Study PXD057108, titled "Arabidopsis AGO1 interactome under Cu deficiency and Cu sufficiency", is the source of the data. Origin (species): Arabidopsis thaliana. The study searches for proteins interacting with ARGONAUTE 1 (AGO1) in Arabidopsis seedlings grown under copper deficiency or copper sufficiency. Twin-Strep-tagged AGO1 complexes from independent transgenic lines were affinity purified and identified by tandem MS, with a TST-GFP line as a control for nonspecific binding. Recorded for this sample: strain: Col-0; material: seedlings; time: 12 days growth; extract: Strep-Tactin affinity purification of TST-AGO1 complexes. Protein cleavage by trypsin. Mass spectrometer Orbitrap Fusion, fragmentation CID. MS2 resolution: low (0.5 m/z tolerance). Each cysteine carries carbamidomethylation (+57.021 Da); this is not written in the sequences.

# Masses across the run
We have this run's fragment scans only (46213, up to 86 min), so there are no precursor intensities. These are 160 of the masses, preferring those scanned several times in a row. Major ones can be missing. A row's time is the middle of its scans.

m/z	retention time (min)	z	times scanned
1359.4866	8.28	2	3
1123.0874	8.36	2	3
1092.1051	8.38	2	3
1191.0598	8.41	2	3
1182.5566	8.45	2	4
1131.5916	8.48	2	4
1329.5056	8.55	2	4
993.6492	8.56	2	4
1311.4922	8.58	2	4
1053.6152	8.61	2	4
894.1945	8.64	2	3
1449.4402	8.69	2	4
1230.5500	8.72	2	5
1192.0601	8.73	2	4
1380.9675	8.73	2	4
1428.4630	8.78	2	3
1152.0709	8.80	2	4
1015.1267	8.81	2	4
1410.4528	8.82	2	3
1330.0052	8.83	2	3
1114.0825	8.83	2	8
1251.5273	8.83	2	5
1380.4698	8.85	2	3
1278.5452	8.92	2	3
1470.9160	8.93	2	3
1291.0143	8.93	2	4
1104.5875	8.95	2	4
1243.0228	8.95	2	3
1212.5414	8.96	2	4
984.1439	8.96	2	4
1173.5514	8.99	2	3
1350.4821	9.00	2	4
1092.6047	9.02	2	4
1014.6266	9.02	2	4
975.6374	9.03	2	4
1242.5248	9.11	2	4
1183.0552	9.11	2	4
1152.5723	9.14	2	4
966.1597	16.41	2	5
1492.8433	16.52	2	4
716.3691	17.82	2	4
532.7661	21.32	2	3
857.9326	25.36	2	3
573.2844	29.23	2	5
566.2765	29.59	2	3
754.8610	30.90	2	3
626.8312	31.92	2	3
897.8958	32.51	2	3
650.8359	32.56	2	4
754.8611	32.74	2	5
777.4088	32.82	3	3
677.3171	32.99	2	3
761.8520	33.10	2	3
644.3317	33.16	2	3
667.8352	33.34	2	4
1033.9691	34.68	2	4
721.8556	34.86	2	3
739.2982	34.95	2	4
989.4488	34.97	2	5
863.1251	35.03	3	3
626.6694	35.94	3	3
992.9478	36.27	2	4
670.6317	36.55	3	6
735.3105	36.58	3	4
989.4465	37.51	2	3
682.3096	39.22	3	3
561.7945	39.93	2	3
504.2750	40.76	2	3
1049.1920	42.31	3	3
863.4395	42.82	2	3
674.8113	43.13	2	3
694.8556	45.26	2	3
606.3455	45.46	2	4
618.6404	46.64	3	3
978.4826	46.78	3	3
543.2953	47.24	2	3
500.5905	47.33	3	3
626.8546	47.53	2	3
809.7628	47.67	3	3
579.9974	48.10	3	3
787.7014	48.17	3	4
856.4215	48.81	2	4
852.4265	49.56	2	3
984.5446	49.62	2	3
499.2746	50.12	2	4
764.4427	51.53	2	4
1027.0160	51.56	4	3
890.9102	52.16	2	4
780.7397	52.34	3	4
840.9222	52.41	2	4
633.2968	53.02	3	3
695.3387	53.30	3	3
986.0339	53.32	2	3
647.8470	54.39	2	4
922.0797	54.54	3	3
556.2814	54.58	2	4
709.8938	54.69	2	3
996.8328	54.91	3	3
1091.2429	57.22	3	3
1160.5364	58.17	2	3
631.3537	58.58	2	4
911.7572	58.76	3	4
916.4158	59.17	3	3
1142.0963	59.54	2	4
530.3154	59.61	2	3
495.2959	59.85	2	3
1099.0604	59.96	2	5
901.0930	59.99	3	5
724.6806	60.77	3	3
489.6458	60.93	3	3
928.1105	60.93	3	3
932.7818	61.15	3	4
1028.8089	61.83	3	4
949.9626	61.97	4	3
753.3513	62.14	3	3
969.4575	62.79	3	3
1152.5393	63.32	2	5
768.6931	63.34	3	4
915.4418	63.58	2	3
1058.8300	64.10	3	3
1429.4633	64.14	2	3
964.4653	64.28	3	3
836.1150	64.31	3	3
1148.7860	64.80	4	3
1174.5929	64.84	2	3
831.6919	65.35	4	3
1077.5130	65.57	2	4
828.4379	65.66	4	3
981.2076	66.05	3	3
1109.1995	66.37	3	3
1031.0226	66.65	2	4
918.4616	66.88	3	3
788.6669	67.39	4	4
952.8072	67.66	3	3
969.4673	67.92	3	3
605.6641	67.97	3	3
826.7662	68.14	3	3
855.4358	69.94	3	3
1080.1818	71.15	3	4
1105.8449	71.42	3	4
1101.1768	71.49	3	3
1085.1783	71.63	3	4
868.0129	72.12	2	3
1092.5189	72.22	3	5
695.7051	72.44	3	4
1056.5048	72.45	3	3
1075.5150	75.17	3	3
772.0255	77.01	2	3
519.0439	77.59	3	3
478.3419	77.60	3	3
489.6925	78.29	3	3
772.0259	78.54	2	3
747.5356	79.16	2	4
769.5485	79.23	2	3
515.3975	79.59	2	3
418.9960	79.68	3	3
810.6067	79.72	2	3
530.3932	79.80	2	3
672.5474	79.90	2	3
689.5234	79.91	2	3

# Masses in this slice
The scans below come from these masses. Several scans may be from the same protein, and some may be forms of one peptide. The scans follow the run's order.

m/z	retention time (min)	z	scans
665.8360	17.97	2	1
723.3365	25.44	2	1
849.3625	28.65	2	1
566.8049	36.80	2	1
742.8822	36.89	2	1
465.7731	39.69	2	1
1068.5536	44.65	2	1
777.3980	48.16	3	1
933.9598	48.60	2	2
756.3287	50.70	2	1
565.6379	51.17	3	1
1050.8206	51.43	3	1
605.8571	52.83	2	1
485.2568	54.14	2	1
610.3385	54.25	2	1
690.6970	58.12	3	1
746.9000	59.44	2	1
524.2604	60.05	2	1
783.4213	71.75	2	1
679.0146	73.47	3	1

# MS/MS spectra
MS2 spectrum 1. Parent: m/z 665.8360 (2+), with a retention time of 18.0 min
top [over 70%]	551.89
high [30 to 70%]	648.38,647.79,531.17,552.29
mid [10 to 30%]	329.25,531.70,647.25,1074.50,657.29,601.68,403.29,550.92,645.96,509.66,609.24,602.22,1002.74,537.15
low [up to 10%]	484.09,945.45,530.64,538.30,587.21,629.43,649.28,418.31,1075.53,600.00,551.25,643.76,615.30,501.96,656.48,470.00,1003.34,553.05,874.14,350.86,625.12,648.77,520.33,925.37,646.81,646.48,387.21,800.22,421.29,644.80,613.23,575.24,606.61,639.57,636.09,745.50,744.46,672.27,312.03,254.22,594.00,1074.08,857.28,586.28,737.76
Leading candidate: KKEAEVDSDGPR
Confidence: firm
Also possible: n/a
Protein: Translation initiation factor IF3-1, mitochondrial (IF3-1, Q6NLP2)
Annotation: 531.17 -> y5 | 329.25 -> y3 | 1074.50 -> y10 | 601.68 -> y11(2+) | 1002.74 -> b9 | 945.45 -> y9 | 1075.53 -> y10 isotope | 745.50 -> y7 | 254.22 -> y2-18 | 586.28 -> b5

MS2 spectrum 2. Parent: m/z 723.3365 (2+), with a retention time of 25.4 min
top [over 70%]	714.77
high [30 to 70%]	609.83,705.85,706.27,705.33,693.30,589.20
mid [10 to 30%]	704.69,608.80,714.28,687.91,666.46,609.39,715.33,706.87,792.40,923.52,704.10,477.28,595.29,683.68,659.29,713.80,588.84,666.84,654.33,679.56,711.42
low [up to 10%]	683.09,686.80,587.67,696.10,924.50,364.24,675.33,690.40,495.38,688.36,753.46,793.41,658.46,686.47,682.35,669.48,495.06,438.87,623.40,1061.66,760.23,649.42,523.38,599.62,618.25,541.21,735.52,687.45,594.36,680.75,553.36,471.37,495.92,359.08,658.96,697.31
Leading candidate: LSANHMVGTNNCK
Confidence: firm
Also possible: n/a
Protein: Outer envelope pore protein 24B, chloroplastic (OEP24B, Q8H0Y1)
Annotation: 714.77 -> parent-18(2+) | 693.30 -> y6 | 792.40 -> y7 | 923.52 -> y8 | 666.84 -> y12(2+) | 654.33 -> b6 | 924.50 -> y8 isotope | 675.33 -> y6-18 | 495.38 -> a5 | 753.46 -> b7 | 623.40 -> y11(2+) | 523.38 -> b5 | 618.25 -> y5-18 | 735.52 -> b7-18

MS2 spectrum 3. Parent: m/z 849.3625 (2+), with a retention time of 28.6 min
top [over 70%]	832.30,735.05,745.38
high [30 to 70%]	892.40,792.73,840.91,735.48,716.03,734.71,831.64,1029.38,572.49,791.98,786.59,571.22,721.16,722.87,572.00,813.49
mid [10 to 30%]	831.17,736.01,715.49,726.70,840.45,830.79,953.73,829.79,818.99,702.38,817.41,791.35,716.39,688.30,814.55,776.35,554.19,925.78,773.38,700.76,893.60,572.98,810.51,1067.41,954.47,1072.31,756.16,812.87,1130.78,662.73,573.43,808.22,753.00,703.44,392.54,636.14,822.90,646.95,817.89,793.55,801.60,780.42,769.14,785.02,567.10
Leading candidate: YNNNYHFGGGGGGNNR
Confidence: good
Also possible: n/a
Protein: RNA-binding KH domain-containing protein RCF3 (RCF3, Q8W4B1)
Annotation: 745.38 -> y9 | 892.40 -> y10 | 1029.38 -> y11 | 840.45 -> parent-18(2+) | 688.30 -> y8 | 1067.41 -> b9

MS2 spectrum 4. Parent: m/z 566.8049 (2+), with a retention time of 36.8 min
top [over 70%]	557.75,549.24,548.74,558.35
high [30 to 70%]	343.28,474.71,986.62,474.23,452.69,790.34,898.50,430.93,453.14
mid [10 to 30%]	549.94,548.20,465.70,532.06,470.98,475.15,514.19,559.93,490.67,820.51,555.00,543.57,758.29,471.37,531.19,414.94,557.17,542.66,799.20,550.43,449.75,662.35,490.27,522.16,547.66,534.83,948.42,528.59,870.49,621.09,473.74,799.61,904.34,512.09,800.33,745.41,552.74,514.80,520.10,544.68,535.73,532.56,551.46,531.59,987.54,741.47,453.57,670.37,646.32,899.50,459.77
Leading candidate: FSVEQAQPVK
Confidence: firm
Also possible: n/a
Protein: Translation initiation factor IF3-1, mitochondrial (IF3-1, Q6NLP2)
Annotation: 557.75 -> parent-18(2+) | 343.28 -> y3 | 986.62 -> b9 | 790.34 -> b7 | 898.50 -> y8 | 471.37 -> y4 | 449.75 -> y8(2+) | 662.35 -> b6 | 987.54 -> b9 isotope | 670.37 -> y6 | 899.50 -> y8 isotope

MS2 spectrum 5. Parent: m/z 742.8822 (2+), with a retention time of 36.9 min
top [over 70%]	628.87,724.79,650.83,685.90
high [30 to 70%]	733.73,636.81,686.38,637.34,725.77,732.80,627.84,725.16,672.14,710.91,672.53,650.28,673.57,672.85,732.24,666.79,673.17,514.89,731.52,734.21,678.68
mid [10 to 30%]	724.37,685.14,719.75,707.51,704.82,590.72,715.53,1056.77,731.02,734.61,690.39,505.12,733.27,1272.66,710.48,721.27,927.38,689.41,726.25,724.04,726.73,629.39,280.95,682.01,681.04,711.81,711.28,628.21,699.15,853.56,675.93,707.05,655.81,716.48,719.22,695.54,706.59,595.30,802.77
Leading candidate: LVSEEGHCVVSLR
Confidence: firm
Also possible: n/a
Protein: Translation initiation factor IF3-1, mitochondrial (IF3-1, Q6NLP2)
Annotation: 733.73 -> parent-18(2+) | 636.81 -> y11(2+) | 686.38 -> y12(2+) | 1056.77 -> y9 | 1272.66 -> y11 | 927.38 -> y8

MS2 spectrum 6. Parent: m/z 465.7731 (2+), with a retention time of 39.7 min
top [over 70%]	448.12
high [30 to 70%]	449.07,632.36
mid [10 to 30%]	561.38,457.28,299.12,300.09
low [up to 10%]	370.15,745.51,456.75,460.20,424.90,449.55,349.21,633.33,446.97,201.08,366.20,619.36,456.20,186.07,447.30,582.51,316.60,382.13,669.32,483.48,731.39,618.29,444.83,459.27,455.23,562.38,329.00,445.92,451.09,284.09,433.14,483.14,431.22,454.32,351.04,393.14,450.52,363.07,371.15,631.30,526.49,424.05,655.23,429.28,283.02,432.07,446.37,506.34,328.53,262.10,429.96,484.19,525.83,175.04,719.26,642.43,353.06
Leading candidate: NALAIVSSR
Confidence: firm
Also possible: n/a
Protein: RNA-binding KH domain-containing protein RCF3 (RCF3, Q8W4B1)
Annotation: 448.12 -> y4 | 449.07 -> y4 isotope | 632.36 -> y6 | 561.38 -> y5 | 299.12 -> b3 | 370.15 -> b4 | 745.51 -> y7 | 456.75 -> parent-18(2+) | 349.21 -> y3 | 633.33 -> y6 isotope | 186.07 -> b2 | 669.32 -> b7 | 562.38 -> y5 isotope | 431.22 -> y4-17 | 371.15 -> b4 isotope

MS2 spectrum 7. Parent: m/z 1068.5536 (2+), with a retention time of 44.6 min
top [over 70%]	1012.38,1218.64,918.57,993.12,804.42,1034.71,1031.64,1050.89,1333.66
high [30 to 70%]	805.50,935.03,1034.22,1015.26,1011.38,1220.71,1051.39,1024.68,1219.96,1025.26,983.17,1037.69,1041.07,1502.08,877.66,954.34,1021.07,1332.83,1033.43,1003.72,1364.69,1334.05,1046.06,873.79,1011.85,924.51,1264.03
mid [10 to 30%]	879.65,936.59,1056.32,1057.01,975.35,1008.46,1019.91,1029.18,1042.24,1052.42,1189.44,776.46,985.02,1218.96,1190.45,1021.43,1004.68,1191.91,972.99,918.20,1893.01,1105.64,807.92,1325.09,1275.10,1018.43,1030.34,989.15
Leading candidate: LRGQSFDISTLPTQSSSSPK
Confidence: good
Also possible: n/a
Protein: NO-associated protein 1, chloroplastic/mitochondrial (NOA1, Q66GP9)
Annotation: 1012.38 -> y19(2+) | 1218.64 -> b11 | 918.57 -> y9 | 804.42 -> b7 | 1031.64 -> y10 | 1219.96 -> y12 | 1332.83 -> y13 | 776.46 -> a7 | 1893.01 -> b18 | 1105.64 -> b10

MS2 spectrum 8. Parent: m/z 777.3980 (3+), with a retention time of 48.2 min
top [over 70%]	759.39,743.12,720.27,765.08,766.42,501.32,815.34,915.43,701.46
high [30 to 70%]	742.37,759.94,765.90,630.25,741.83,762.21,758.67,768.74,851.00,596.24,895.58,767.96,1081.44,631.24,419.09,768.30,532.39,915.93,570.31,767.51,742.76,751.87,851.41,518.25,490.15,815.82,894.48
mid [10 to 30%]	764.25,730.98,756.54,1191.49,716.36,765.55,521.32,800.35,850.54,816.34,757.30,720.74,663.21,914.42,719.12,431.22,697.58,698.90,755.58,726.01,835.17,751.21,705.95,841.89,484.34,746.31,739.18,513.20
Leading candidate: TENGNHQVTPLPELVAEPTGAR
Confidence: good
Also possible: n/a
Protein: Serine/threonine-protein kinase D6PK (D6PK, Q9FG74)
Annotation: 501.32 -> y5 | 815.34 -> b15(2+) | 915.43 -> b17(2+) | 701.46 -> y7 | 630.25 -> y6 | 851.00 -> b16(2+) | 596.24 -> b11(2+) | 570.31 -> y11(2+) | 764.25 -> b7-17 | 1191.49 -> b11 | 800.35 -> y8 | 726.01 -> y14(2+) | 484.34 -> y5-17

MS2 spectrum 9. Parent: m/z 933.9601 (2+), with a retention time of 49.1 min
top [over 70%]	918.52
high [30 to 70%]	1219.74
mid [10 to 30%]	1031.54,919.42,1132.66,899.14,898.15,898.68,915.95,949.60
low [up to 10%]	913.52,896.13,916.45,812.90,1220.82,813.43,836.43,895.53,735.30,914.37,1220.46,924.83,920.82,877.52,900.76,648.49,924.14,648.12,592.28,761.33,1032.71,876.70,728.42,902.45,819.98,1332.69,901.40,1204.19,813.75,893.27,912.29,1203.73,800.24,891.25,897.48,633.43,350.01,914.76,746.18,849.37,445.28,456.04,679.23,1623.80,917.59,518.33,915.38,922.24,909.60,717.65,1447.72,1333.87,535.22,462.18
Against scan 7, the neutral mass is about 269.19 Da lighter. The peaks in common include that scan's y9, y10, y12 and y13. Moved by the same mass: that scan's b7 to 535.22 (b5 here), b10 to 836.43 (b8 here), b11 to 949.60 (b9 here), b18 to 1623.80 (b16 here).
Leading candidate: GQSFDISTLPTQSSSSPK
Confidence: good
Also possible: n/a
Protein: NO-associated protein 1, chloroplastic/mitochondrial (NOA1, Q66GP9)
Annotation: 918.52 -> y9 | 1219.74 -> y12 | 1031.54 -> y10 | 919.42 -> y9 isotope | 1132.66 -> y11 | 949.60 -> b9 | 836.43 -> b8 | 735.30 -> b7 | 648.49 -> b6 | 592.28 -> y6 | 1032.71 -> y10 isotope | 1332.69 -> y13 | 901.40 -> y9-17 | 1623.80 -> b16 | 518.33 -> b5-17 | 1447.72 -> y14 | 1333.87 -> y13 isotope | 535.22 -> b5

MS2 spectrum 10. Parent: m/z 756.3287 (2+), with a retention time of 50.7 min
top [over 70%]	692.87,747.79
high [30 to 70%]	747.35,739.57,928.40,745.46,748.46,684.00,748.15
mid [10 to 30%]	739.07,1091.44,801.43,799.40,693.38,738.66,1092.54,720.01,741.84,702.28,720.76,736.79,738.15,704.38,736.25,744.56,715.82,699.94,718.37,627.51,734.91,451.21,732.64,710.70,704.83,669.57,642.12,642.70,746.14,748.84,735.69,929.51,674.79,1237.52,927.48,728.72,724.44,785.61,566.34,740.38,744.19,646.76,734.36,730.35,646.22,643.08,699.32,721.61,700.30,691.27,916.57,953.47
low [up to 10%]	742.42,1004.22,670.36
Leading candidate: GYSLYECTSEFR
Confidence: good
Also possible: n/a
Protein: Snurportin-1 (At4g24880, Q93ZD6)
Annotation: 747.79 -> parent-18(2+) | 928.40 -> y7 | 1091.44 -> y8 | 799.40 -> y6 | 1092.54 -> y8 isotope | 451.21 -> y3 | 929.51 -> y7 isotope | 566.34 -> b5-18

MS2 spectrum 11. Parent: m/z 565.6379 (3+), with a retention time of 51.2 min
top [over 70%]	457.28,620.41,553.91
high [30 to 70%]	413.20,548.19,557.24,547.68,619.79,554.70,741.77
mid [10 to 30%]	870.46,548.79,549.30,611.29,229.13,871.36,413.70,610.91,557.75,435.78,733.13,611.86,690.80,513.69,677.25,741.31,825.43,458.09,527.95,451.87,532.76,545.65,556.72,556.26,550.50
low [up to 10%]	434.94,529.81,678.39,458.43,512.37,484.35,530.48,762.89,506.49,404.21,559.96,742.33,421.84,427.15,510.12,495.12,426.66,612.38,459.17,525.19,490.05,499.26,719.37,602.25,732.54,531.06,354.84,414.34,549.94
Leading candidate: NGSTLHLFPSALPGGAR
Confidence: good
Also possible: n/a
Protein: Snurportin-1 (At4g24880, Q93ZD6)
Annotation: 457.28 -> y5 | 413.20 -> y9(2+) | 619.79 -> b12(2+) | 870.46 -> b8 | 229.13 -> y2-17 or y5(2+) | 871.36 -> b8 isotope | 610.91 -> b12-18(2+) | 435.78 -> b8(2+) | 825.43 -> y9 | 458.09 -> y5 isotope | 527.95 -> b10(2+) or y16(3+) | 484.35 -> b9(2+) | 762.89 -> y15(2+)

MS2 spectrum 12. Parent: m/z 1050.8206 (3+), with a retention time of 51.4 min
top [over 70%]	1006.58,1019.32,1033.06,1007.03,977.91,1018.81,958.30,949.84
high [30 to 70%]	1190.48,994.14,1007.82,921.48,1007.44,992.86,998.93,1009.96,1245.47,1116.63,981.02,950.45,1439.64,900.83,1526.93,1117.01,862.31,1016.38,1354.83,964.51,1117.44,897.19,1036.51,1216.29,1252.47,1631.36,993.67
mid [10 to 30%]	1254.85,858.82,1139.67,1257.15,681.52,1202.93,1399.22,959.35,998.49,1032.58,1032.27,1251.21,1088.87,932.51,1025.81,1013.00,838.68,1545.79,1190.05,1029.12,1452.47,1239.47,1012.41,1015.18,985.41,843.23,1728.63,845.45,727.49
Leading candidate: ILESEAQFGYGGPPPEEEEDYGGVRPGGGR isolated at M+1
Confidence: tentative
Also possible: ILESEAQ[Deamidated]FGYGGPPPEEEEDYGGVRPGGGR - speculative
Protein: RNA-binding KH domain-containing protein RCF3 (RCF3, Q8W4B1), if the peptide is right
Annotation under the best match: 1006.58 -> y20(2+) | 977.91 -> y19(2+) | 949.84 -> y18(2+) | 1190.48 -> y23(2+) | 1116.63 -> y22(2+) | 900.83 -> y17(2+) | 1252.47 -> b12 | 1013.00 -> y29(3+)

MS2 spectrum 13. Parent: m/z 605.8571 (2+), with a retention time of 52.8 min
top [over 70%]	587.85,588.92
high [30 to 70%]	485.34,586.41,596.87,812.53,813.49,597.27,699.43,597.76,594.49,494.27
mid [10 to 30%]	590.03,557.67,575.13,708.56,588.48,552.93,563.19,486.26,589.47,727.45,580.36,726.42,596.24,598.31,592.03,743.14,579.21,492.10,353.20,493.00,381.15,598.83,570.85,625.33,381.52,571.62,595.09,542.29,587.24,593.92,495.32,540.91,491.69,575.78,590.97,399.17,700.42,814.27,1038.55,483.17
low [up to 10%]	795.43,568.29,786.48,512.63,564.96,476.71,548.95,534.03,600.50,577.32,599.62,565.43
Leading candidate: ELGVLLTPPSGK
Confidence: good
Also possible: n/a
Protein: NO-associated protein 1, chloroplastic/mitochondrial (NOA1, Q66GP9)
Annotation: 485.34 -> y5 | 586.41 -> y6 | 596.87 -> parent-18(2+) | 812.53 -> y8 | 699.43 -> y7 | 494.27 -> b5-18 | 708.56 -> b7-18 | 486.26 -> y5 isotope | 726.42 -> b7 | 587.24 -> y6 isotope | 495.32 -> b5-18 isotope | 399.17 -> b4 | 700.42 -> y7 isotope

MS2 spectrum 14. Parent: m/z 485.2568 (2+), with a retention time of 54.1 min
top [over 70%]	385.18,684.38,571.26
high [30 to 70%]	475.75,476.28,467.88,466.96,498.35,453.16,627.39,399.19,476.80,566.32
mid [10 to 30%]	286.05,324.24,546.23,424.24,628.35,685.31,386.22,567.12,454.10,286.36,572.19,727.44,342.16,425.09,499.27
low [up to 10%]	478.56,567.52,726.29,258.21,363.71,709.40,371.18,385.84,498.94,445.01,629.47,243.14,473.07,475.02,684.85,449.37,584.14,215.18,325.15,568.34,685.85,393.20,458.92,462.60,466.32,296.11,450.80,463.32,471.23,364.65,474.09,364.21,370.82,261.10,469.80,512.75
Leading candidate: DGLLFYNK
Confidence: firm
Also possible: n/a
Protein: Snurportin-1 (At4g24880, Q93ZD6)
Annotation: 684.38 -> y5 | 571.26 -> y4 | 476.28 -> parent-18(2+) | 399.19 -> b4 | 286.05 -> b3 | 546.23 -> b5 | 424.24 -> y3 | 286.36 -> y4(2+) | 572.19 -> y4 isotope | 258.21 -> a3 | 709.40 -> b6 | 371.18 -> a4 | 243.14 -> y2-18 | 261.10 -> y2

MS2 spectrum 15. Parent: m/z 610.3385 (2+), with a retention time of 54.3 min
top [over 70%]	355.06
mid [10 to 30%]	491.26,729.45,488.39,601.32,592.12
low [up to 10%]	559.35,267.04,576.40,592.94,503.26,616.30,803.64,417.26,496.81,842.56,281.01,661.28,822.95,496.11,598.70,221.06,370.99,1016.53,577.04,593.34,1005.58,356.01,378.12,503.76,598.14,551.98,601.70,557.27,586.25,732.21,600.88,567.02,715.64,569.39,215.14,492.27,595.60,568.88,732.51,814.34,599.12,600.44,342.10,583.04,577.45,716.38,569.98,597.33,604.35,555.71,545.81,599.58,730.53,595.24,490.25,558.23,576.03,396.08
Leading candidate: DVYILGAANVGK
Confidence: firm
Also possible: n/a
Protein: NO-associated protein 1, chloroplastic/mitochondrial (NOA1, Q66GP9)
Annotation: 491.26 -> b4 | 729.45 -> y8 | 488.39 -> y5 | 601.32 -> parent-18(2+) | 559.35 -> y6 | 576.40 -> a5 | 616.30 -> y7 | 417.26 -> y4 | 842.56 -> y9 | 661.28 -> b6 | 1016.53 -> b10 | 1005.58 -> y10 | 378.12 -> b3 | 586.25 -> b5-18 | 215.14 -> b2 | 492.27 -> b4 isotope | 732.51 -> b7 | 604.35 -> b5 | 730.53 -> y8 isotope

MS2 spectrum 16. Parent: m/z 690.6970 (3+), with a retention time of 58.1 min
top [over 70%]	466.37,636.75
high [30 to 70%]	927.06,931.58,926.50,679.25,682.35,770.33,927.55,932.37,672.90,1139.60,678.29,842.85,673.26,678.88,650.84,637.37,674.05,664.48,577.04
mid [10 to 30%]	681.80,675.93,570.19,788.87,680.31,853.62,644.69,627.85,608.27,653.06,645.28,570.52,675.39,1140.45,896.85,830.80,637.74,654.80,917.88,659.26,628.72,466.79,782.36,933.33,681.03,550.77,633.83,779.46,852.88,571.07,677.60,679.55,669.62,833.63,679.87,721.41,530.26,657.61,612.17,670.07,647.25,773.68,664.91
Leading candidate: FAFEKFPGSQPLLTTQMK
Confidence: firm
Also possible: n/a
Protein: Carbamoyl phosphate synthase arginine-specific large chain, chloroplastic (CARB, Q42601)
Annotation: 466.37 -> y8(2+) | 931.58 -> y8 | 926.50 -> y16(2+) | 770.33 -> b6 | 1139.60 -> b10 | 650.84 -> y12(2+) | 608.27 -> y5 | 570.52 -> b10(2+) | 675.39 -> b12(2+) | 1140.45 -> b10 isotope | 782.36 -> b14(2+) | 852.88 -> y15(2+) | 721.41 -> y6 | 530.26 -> y9(2+)

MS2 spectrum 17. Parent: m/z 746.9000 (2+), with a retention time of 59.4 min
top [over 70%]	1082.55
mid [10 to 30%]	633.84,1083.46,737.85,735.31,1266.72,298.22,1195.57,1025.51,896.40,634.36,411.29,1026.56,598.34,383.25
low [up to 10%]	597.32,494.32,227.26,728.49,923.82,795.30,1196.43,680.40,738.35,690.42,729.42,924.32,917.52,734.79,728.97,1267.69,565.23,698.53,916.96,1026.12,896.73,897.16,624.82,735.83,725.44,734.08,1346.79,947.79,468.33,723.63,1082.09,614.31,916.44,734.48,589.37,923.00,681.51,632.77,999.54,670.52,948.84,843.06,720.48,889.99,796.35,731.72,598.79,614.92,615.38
Leading candidate: LLAIGETDDASFIK
Confidence: firm
Also possible: n/a
Protein: Magnesium-protoporphyrin IX monomethyl ester [oxidative] cyclase, chloroplastic (CRD1, Q9M591)
Annotation: 1082.55 -> y10 | 633.84 -> y12(2+) | 1083.46 -> y10 isotope | 737.85 -> parent-18(2+) | 1266.72 -> y12 | 298.22 -> b3 | 1195.57 -> y11 | 1025.51 -> y9 | 896.40 -> y8 | 411.29 -> b4 | 598.34 -> y11(2+) | 383.25 -> a4 | 597.32 -> b6 | 494.32 -> y4 | 227.26 -> b2 | 1196.43 -> y11 isotope | 690.42 -> y13(2+) | 1267.69 -> y12 isotope | 565.23 -> y5 | 698.53 -> b7 | 1346.79 -> b13 | 468.33 -> b5 | 999.54 -> b10 | 670.52 -> a7

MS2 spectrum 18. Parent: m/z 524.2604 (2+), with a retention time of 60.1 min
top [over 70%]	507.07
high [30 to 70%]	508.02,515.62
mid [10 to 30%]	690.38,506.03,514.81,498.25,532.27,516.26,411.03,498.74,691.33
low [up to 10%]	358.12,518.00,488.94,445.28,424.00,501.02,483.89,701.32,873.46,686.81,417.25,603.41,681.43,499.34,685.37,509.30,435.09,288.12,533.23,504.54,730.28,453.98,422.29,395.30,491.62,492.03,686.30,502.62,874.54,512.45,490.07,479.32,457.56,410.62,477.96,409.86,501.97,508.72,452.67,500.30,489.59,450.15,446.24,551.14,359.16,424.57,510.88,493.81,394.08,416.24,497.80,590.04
Leading candidate: [Gln->pyro-Glu]-QFVSADELR
Confidence: firm
Also possible: n/a
Protein: NO-associated protein 1, chloroplastic/mitochondrial (NOA1, Q66GP9)
Annotation: 515.62 -> parent-18(2+) | 690.38 -> y6 | 498.25 -> b5-18 | 532.27 -> y4 | 516.26 -> b5 | 691.33 -> y6 isotope | 358.12 -> b3 | 445.28 -> b4 | 873.46 -> b8 | 417.25 -> y3 | 533.23 -> y4 isotope

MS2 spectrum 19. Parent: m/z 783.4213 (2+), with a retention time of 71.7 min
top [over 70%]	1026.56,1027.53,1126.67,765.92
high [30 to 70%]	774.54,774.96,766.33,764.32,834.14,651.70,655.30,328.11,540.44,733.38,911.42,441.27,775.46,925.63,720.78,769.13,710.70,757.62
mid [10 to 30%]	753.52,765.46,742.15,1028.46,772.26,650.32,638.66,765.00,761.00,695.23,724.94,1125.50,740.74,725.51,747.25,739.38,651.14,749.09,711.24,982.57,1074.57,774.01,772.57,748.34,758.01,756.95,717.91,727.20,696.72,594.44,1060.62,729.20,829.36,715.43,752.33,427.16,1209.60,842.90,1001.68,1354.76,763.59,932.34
Leading candidate: LVDIVDFNGSFLAR
Confidence: firm
Also possible: n/a
Protein: NO-associated protein 1, chloroplastic/mitochondrial (NOA1, Q66GP9)
Annotation: 1026.56 -> y9 | 774.54 -> parent-18(2+) | 764.32 -> y7 | 655.30 -> b6 | 328.11 -> b3 | 540.44 -> b5 | 911.42 -> y8 | 441.27 -> b4 | 650.32 -> y6 | 1125.50 -> y10 | 1060.62 -> b10

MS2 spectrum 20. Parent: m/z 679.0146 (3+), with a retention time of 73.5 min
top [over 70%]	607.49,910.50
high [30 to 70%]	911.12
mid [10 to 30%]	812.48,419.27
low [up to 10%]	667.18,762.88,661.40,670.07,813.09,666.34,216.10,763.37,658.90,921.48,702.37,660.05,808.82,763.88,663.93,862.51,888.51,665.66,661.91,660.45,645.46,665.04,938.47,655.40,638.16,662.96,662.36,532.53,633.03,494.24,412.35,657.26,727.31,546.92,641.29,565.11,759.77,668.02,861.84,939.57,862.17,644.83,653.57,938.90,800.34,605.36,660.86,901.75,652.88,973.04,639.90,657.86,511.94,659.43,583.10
Leading candidate: TNPVVAEIFSLMSRDEAR
Confidence: good
Also possible: n/a
Protein: Magnesium-protoporphyrin IX monomethyl ester [oxidative] cyclase, chloroplastic (CRD1, Q9M591)
Annotation: 607.49 -> y16(3+) | 910.50 -> y16(2+) | 812.48 -> y14(2+) | 762.88 -> y13(2+) | 216.10 -> b2 | 645.46 -> y17(3+)

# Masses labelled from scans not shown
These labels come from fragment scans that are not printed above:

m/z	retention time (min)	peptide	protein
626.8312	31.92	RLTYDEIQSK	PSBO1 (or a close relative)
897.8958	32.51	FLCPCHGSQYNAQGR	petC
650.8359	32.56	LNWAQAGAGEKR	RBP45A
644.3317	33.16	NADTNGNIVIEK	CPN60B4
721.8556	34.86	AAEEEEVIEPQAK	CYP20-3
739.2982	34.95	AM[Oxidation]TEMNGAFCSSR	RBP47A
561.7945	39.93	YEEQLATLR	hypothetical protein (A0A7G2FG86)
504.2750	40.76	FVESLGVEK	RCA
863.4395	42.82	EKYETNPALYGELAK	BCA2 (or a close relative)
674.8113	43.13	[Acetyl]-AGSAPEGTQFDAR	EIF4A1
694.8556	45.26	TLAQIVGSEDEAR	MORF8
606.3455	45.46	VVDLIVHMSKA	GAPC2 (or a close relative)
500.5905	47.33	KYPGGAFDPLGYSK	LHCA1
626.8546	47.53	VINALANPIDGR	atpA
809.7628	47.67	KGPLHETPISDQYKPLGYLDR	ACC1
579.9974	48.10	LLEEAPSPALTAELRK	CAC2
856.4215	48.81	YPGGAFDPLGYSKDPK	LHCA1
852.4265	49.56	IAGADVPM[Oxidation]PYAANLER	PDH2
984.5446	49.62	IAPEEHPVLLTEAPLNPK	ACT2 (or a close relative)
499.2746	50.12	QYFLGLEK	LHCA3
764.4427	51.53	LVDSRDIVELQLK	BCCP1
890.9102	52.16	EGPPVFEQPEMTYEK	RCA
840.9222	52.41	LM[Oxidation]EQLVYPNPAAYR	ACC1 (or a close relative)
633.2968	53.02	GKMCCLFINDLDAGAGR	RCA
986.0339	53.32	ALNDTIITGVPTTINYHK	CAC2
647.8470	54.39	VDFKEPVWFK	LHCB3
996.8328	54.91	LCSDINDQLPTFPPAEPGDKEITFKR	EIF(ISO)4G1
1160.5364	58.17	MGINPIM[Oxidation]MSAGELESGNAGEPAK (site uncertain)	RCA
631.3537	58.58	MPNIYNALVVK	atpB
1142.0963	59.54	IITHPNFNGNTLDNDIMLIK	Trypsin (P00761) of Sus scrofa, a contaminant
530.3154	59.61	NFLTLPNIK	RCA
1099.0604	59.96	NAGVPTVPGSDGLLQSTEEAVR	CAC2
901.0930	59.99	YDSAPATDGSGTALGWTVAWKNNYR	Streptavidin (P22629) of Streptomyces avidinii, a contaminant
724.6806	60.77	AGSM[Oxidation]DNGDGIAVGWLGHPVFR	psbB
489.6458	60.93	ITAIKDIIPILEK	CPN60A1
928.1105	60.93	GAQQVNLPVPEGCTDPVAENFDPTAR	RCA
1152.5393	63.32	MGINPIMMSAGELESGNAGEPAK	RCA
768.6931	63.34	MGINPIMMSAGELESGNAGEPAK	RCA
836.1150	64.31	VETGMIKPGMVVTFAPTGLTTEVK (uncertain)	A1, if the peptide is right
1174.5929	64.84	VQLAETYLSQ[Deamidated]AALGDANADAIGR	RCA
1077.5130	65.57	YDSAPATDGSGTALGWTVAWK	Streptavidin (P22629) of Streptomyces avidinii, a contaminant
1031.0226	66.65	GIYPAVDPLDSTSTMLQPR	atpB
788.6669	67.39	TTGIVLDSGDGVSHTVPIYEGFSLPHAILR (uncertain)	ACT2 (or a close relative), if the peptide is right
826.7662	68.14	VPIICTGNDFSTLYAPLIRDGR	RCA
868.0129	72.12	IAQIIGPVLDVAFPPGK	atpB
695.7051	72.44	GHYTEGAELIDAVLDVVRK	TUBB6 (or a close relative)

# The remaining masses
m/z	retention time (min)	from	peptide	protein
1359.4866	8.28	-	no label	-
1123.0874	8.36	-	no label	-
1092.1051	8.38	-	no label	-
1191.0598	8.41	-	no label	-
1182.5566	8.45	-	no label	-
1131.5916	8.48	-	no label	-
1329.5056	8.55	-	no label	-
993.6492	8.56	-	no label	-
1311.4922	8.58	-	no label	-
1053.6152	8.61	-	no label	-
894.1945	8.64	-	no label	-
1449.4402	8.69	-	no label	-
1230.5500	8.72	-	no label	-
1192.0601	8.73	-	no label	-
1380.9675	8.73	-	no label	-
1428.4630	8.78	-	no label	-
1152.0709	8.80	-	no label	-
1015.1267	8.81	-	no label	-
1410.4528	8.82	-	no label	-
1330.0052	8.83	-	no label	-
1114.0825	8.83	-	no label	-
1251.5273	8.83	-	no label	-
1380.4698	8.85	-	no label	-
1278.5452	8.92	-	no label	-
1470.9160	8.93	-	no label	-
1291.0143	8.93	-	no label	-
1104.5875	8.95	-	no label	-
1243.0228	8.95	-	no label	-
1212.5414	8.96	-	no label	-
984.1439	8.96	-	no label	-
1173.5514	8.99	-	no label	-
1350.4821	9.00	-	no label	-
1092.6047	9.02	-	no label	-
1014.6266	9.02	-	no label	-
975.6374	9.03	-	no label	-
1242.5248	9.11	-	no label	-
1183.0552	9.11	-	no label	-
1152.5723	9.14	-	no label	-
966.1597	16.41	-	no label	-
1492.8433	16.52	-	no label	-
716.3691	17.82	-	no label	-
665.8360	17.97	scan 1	KKEAEVDSDGPR	IF3-1
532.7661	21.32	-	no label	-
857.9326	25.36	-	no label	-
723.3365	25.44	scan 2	LSANHMVGTNNCK	OEP24B
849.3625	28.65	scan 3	YNNNYHFGGGGGGNNR	RCF3
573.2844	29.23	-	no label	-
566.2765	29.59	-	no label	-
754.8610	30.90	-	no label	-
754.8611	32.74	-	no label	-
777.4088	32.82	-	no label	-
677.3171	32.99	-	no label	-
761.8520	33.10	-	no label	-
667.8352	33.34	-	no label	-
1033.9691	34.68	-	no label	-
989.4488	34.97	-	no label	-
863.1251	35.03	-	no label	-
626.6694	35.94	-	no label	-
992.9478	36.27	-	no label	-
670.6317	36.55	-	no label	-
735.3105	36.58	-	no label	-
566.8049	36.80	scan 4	FSVEQAQPVK	IF3-1
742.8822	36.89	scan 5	LVSEEGHCVVSLR	IF3-1
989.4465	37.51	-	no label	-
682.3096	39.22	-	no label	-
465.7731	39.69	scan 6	NALAIVSSR	RCF3
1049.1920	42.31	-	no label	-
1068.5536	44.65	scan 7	LRGQSFDISTLPTQSSSSPK	NOA1
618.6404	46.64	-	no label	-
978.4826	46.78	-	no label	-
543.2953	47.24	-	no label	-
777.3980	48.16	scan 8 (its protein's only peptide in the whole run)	TENGNHQVTPLPELVAEPTGAR	D6PK (rests on one peptide)
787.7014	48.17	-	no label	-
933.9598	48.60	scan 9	GQSFDISTLPTQSSSSPK	NOA1
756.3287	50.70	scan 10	GYSLYECTSEFR	Snurportin-1 (Q93ZD6)
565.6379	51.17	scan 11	NGSTLHLFPSALPGGAR	Snurportin-1 (Q93ZD6)
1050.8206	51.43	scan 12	ILESEAQFGYGGPPPEEEEDYGGVRPGGGR isolated at M+1 (uncertain)	RCF3, if the peptide is right
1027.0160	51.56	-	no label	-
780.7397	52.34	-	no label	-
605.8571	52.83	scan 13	ELGVLLTPPSGK	NOA1
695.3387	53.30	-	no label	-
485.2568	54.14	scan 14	DGLLFYNK	Snurportin-1 (Q93ZD6)
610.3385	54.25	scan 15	DVYILGAANVGK	NOA1
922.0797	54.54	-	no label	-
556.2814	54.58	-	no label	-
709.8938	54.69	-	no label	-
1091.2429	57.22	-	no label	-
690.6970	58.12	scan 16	FAFEKFPGSQPLLTTQMK	CARB
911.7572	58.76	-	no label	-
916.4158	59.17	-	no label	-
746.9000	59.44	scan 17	LLAIGETDDASFIK	CRD1
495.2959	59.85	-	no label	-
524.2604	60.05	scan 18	[Gln->pyro-Glu]-QFVSADELR	NOA1
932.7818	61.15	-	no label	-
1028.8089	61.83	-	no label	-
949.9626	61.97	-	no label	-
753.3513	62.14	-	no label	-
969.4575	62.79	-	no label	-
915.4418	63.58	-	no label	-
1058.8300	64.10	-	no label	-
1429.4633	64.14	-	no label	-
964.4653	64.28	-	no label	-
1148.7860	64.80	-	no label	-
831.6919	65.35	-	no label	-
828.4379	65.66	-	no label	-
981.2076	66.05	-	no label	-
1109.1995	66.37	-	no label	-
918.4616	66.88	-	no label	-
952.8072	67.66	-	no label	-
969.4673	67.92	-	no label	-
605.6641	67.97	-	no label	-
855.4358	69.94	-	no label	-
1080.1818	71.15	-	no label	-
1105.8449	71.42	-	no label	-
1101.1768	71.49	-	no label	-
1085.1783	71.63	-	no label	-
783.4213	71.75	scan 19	LVDIVDFNGSFLAR	NOA1
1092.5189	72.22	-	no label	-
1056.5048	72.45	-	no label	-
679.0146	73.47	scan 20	TNPVVAEIFSLMSRDEAR	CRD1
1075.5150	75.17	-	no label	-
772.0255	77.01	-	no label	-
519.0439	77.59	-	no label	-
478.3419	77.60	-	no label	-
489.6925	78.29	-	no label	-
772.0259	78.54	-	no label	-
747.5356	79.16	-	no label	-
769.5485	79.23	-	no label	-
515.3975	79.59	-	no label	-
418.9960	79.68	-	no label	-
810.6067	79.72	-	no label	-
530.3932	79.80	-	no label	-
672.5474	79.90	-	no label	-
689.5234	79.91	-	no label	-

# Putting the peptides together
- Scans 1, 4 and 5: 3 peptides of Translation initiation factor IF3-1, mitochondrial (IF3-1, Q6NLP2). These scans cover residues 74-85, 97-109 and 303-312 of its 520 residues.
- Scans 3 and 6: 2 peptides of RNA-binding KH domain-containing protein RCF3 (RCF3, Q8W4B1). These scans cover residues 28-43 and 240-248 of its 652 residues. Scan 12 may belong here too.
- Scans 7, 9, 13, 15, 18 and 19: 6 peptides of NO-associated protein 1, chloroplastic/mitochondrial (NOA1, Q66GP9). These scans cover residues 171-179, 195-208, 281-292, 372-391 and 444-455 of its 561 residues.
- Scans 10, 11 and 14: 3 peptides of Snurportin-1 (At4g24880, Q93ZD6). These scans cover residues 143-159, 194-205 and 256-263 of its 417 residues.
- Scans 17 and 20: 2 peptides of Magnesium-protoporphyrin IX monomethyl ester [oxidative] cyclase, chloroplastic (CRD1, Q9M591). These scans cover residues 160-177 and 356-369 of its 409 residues.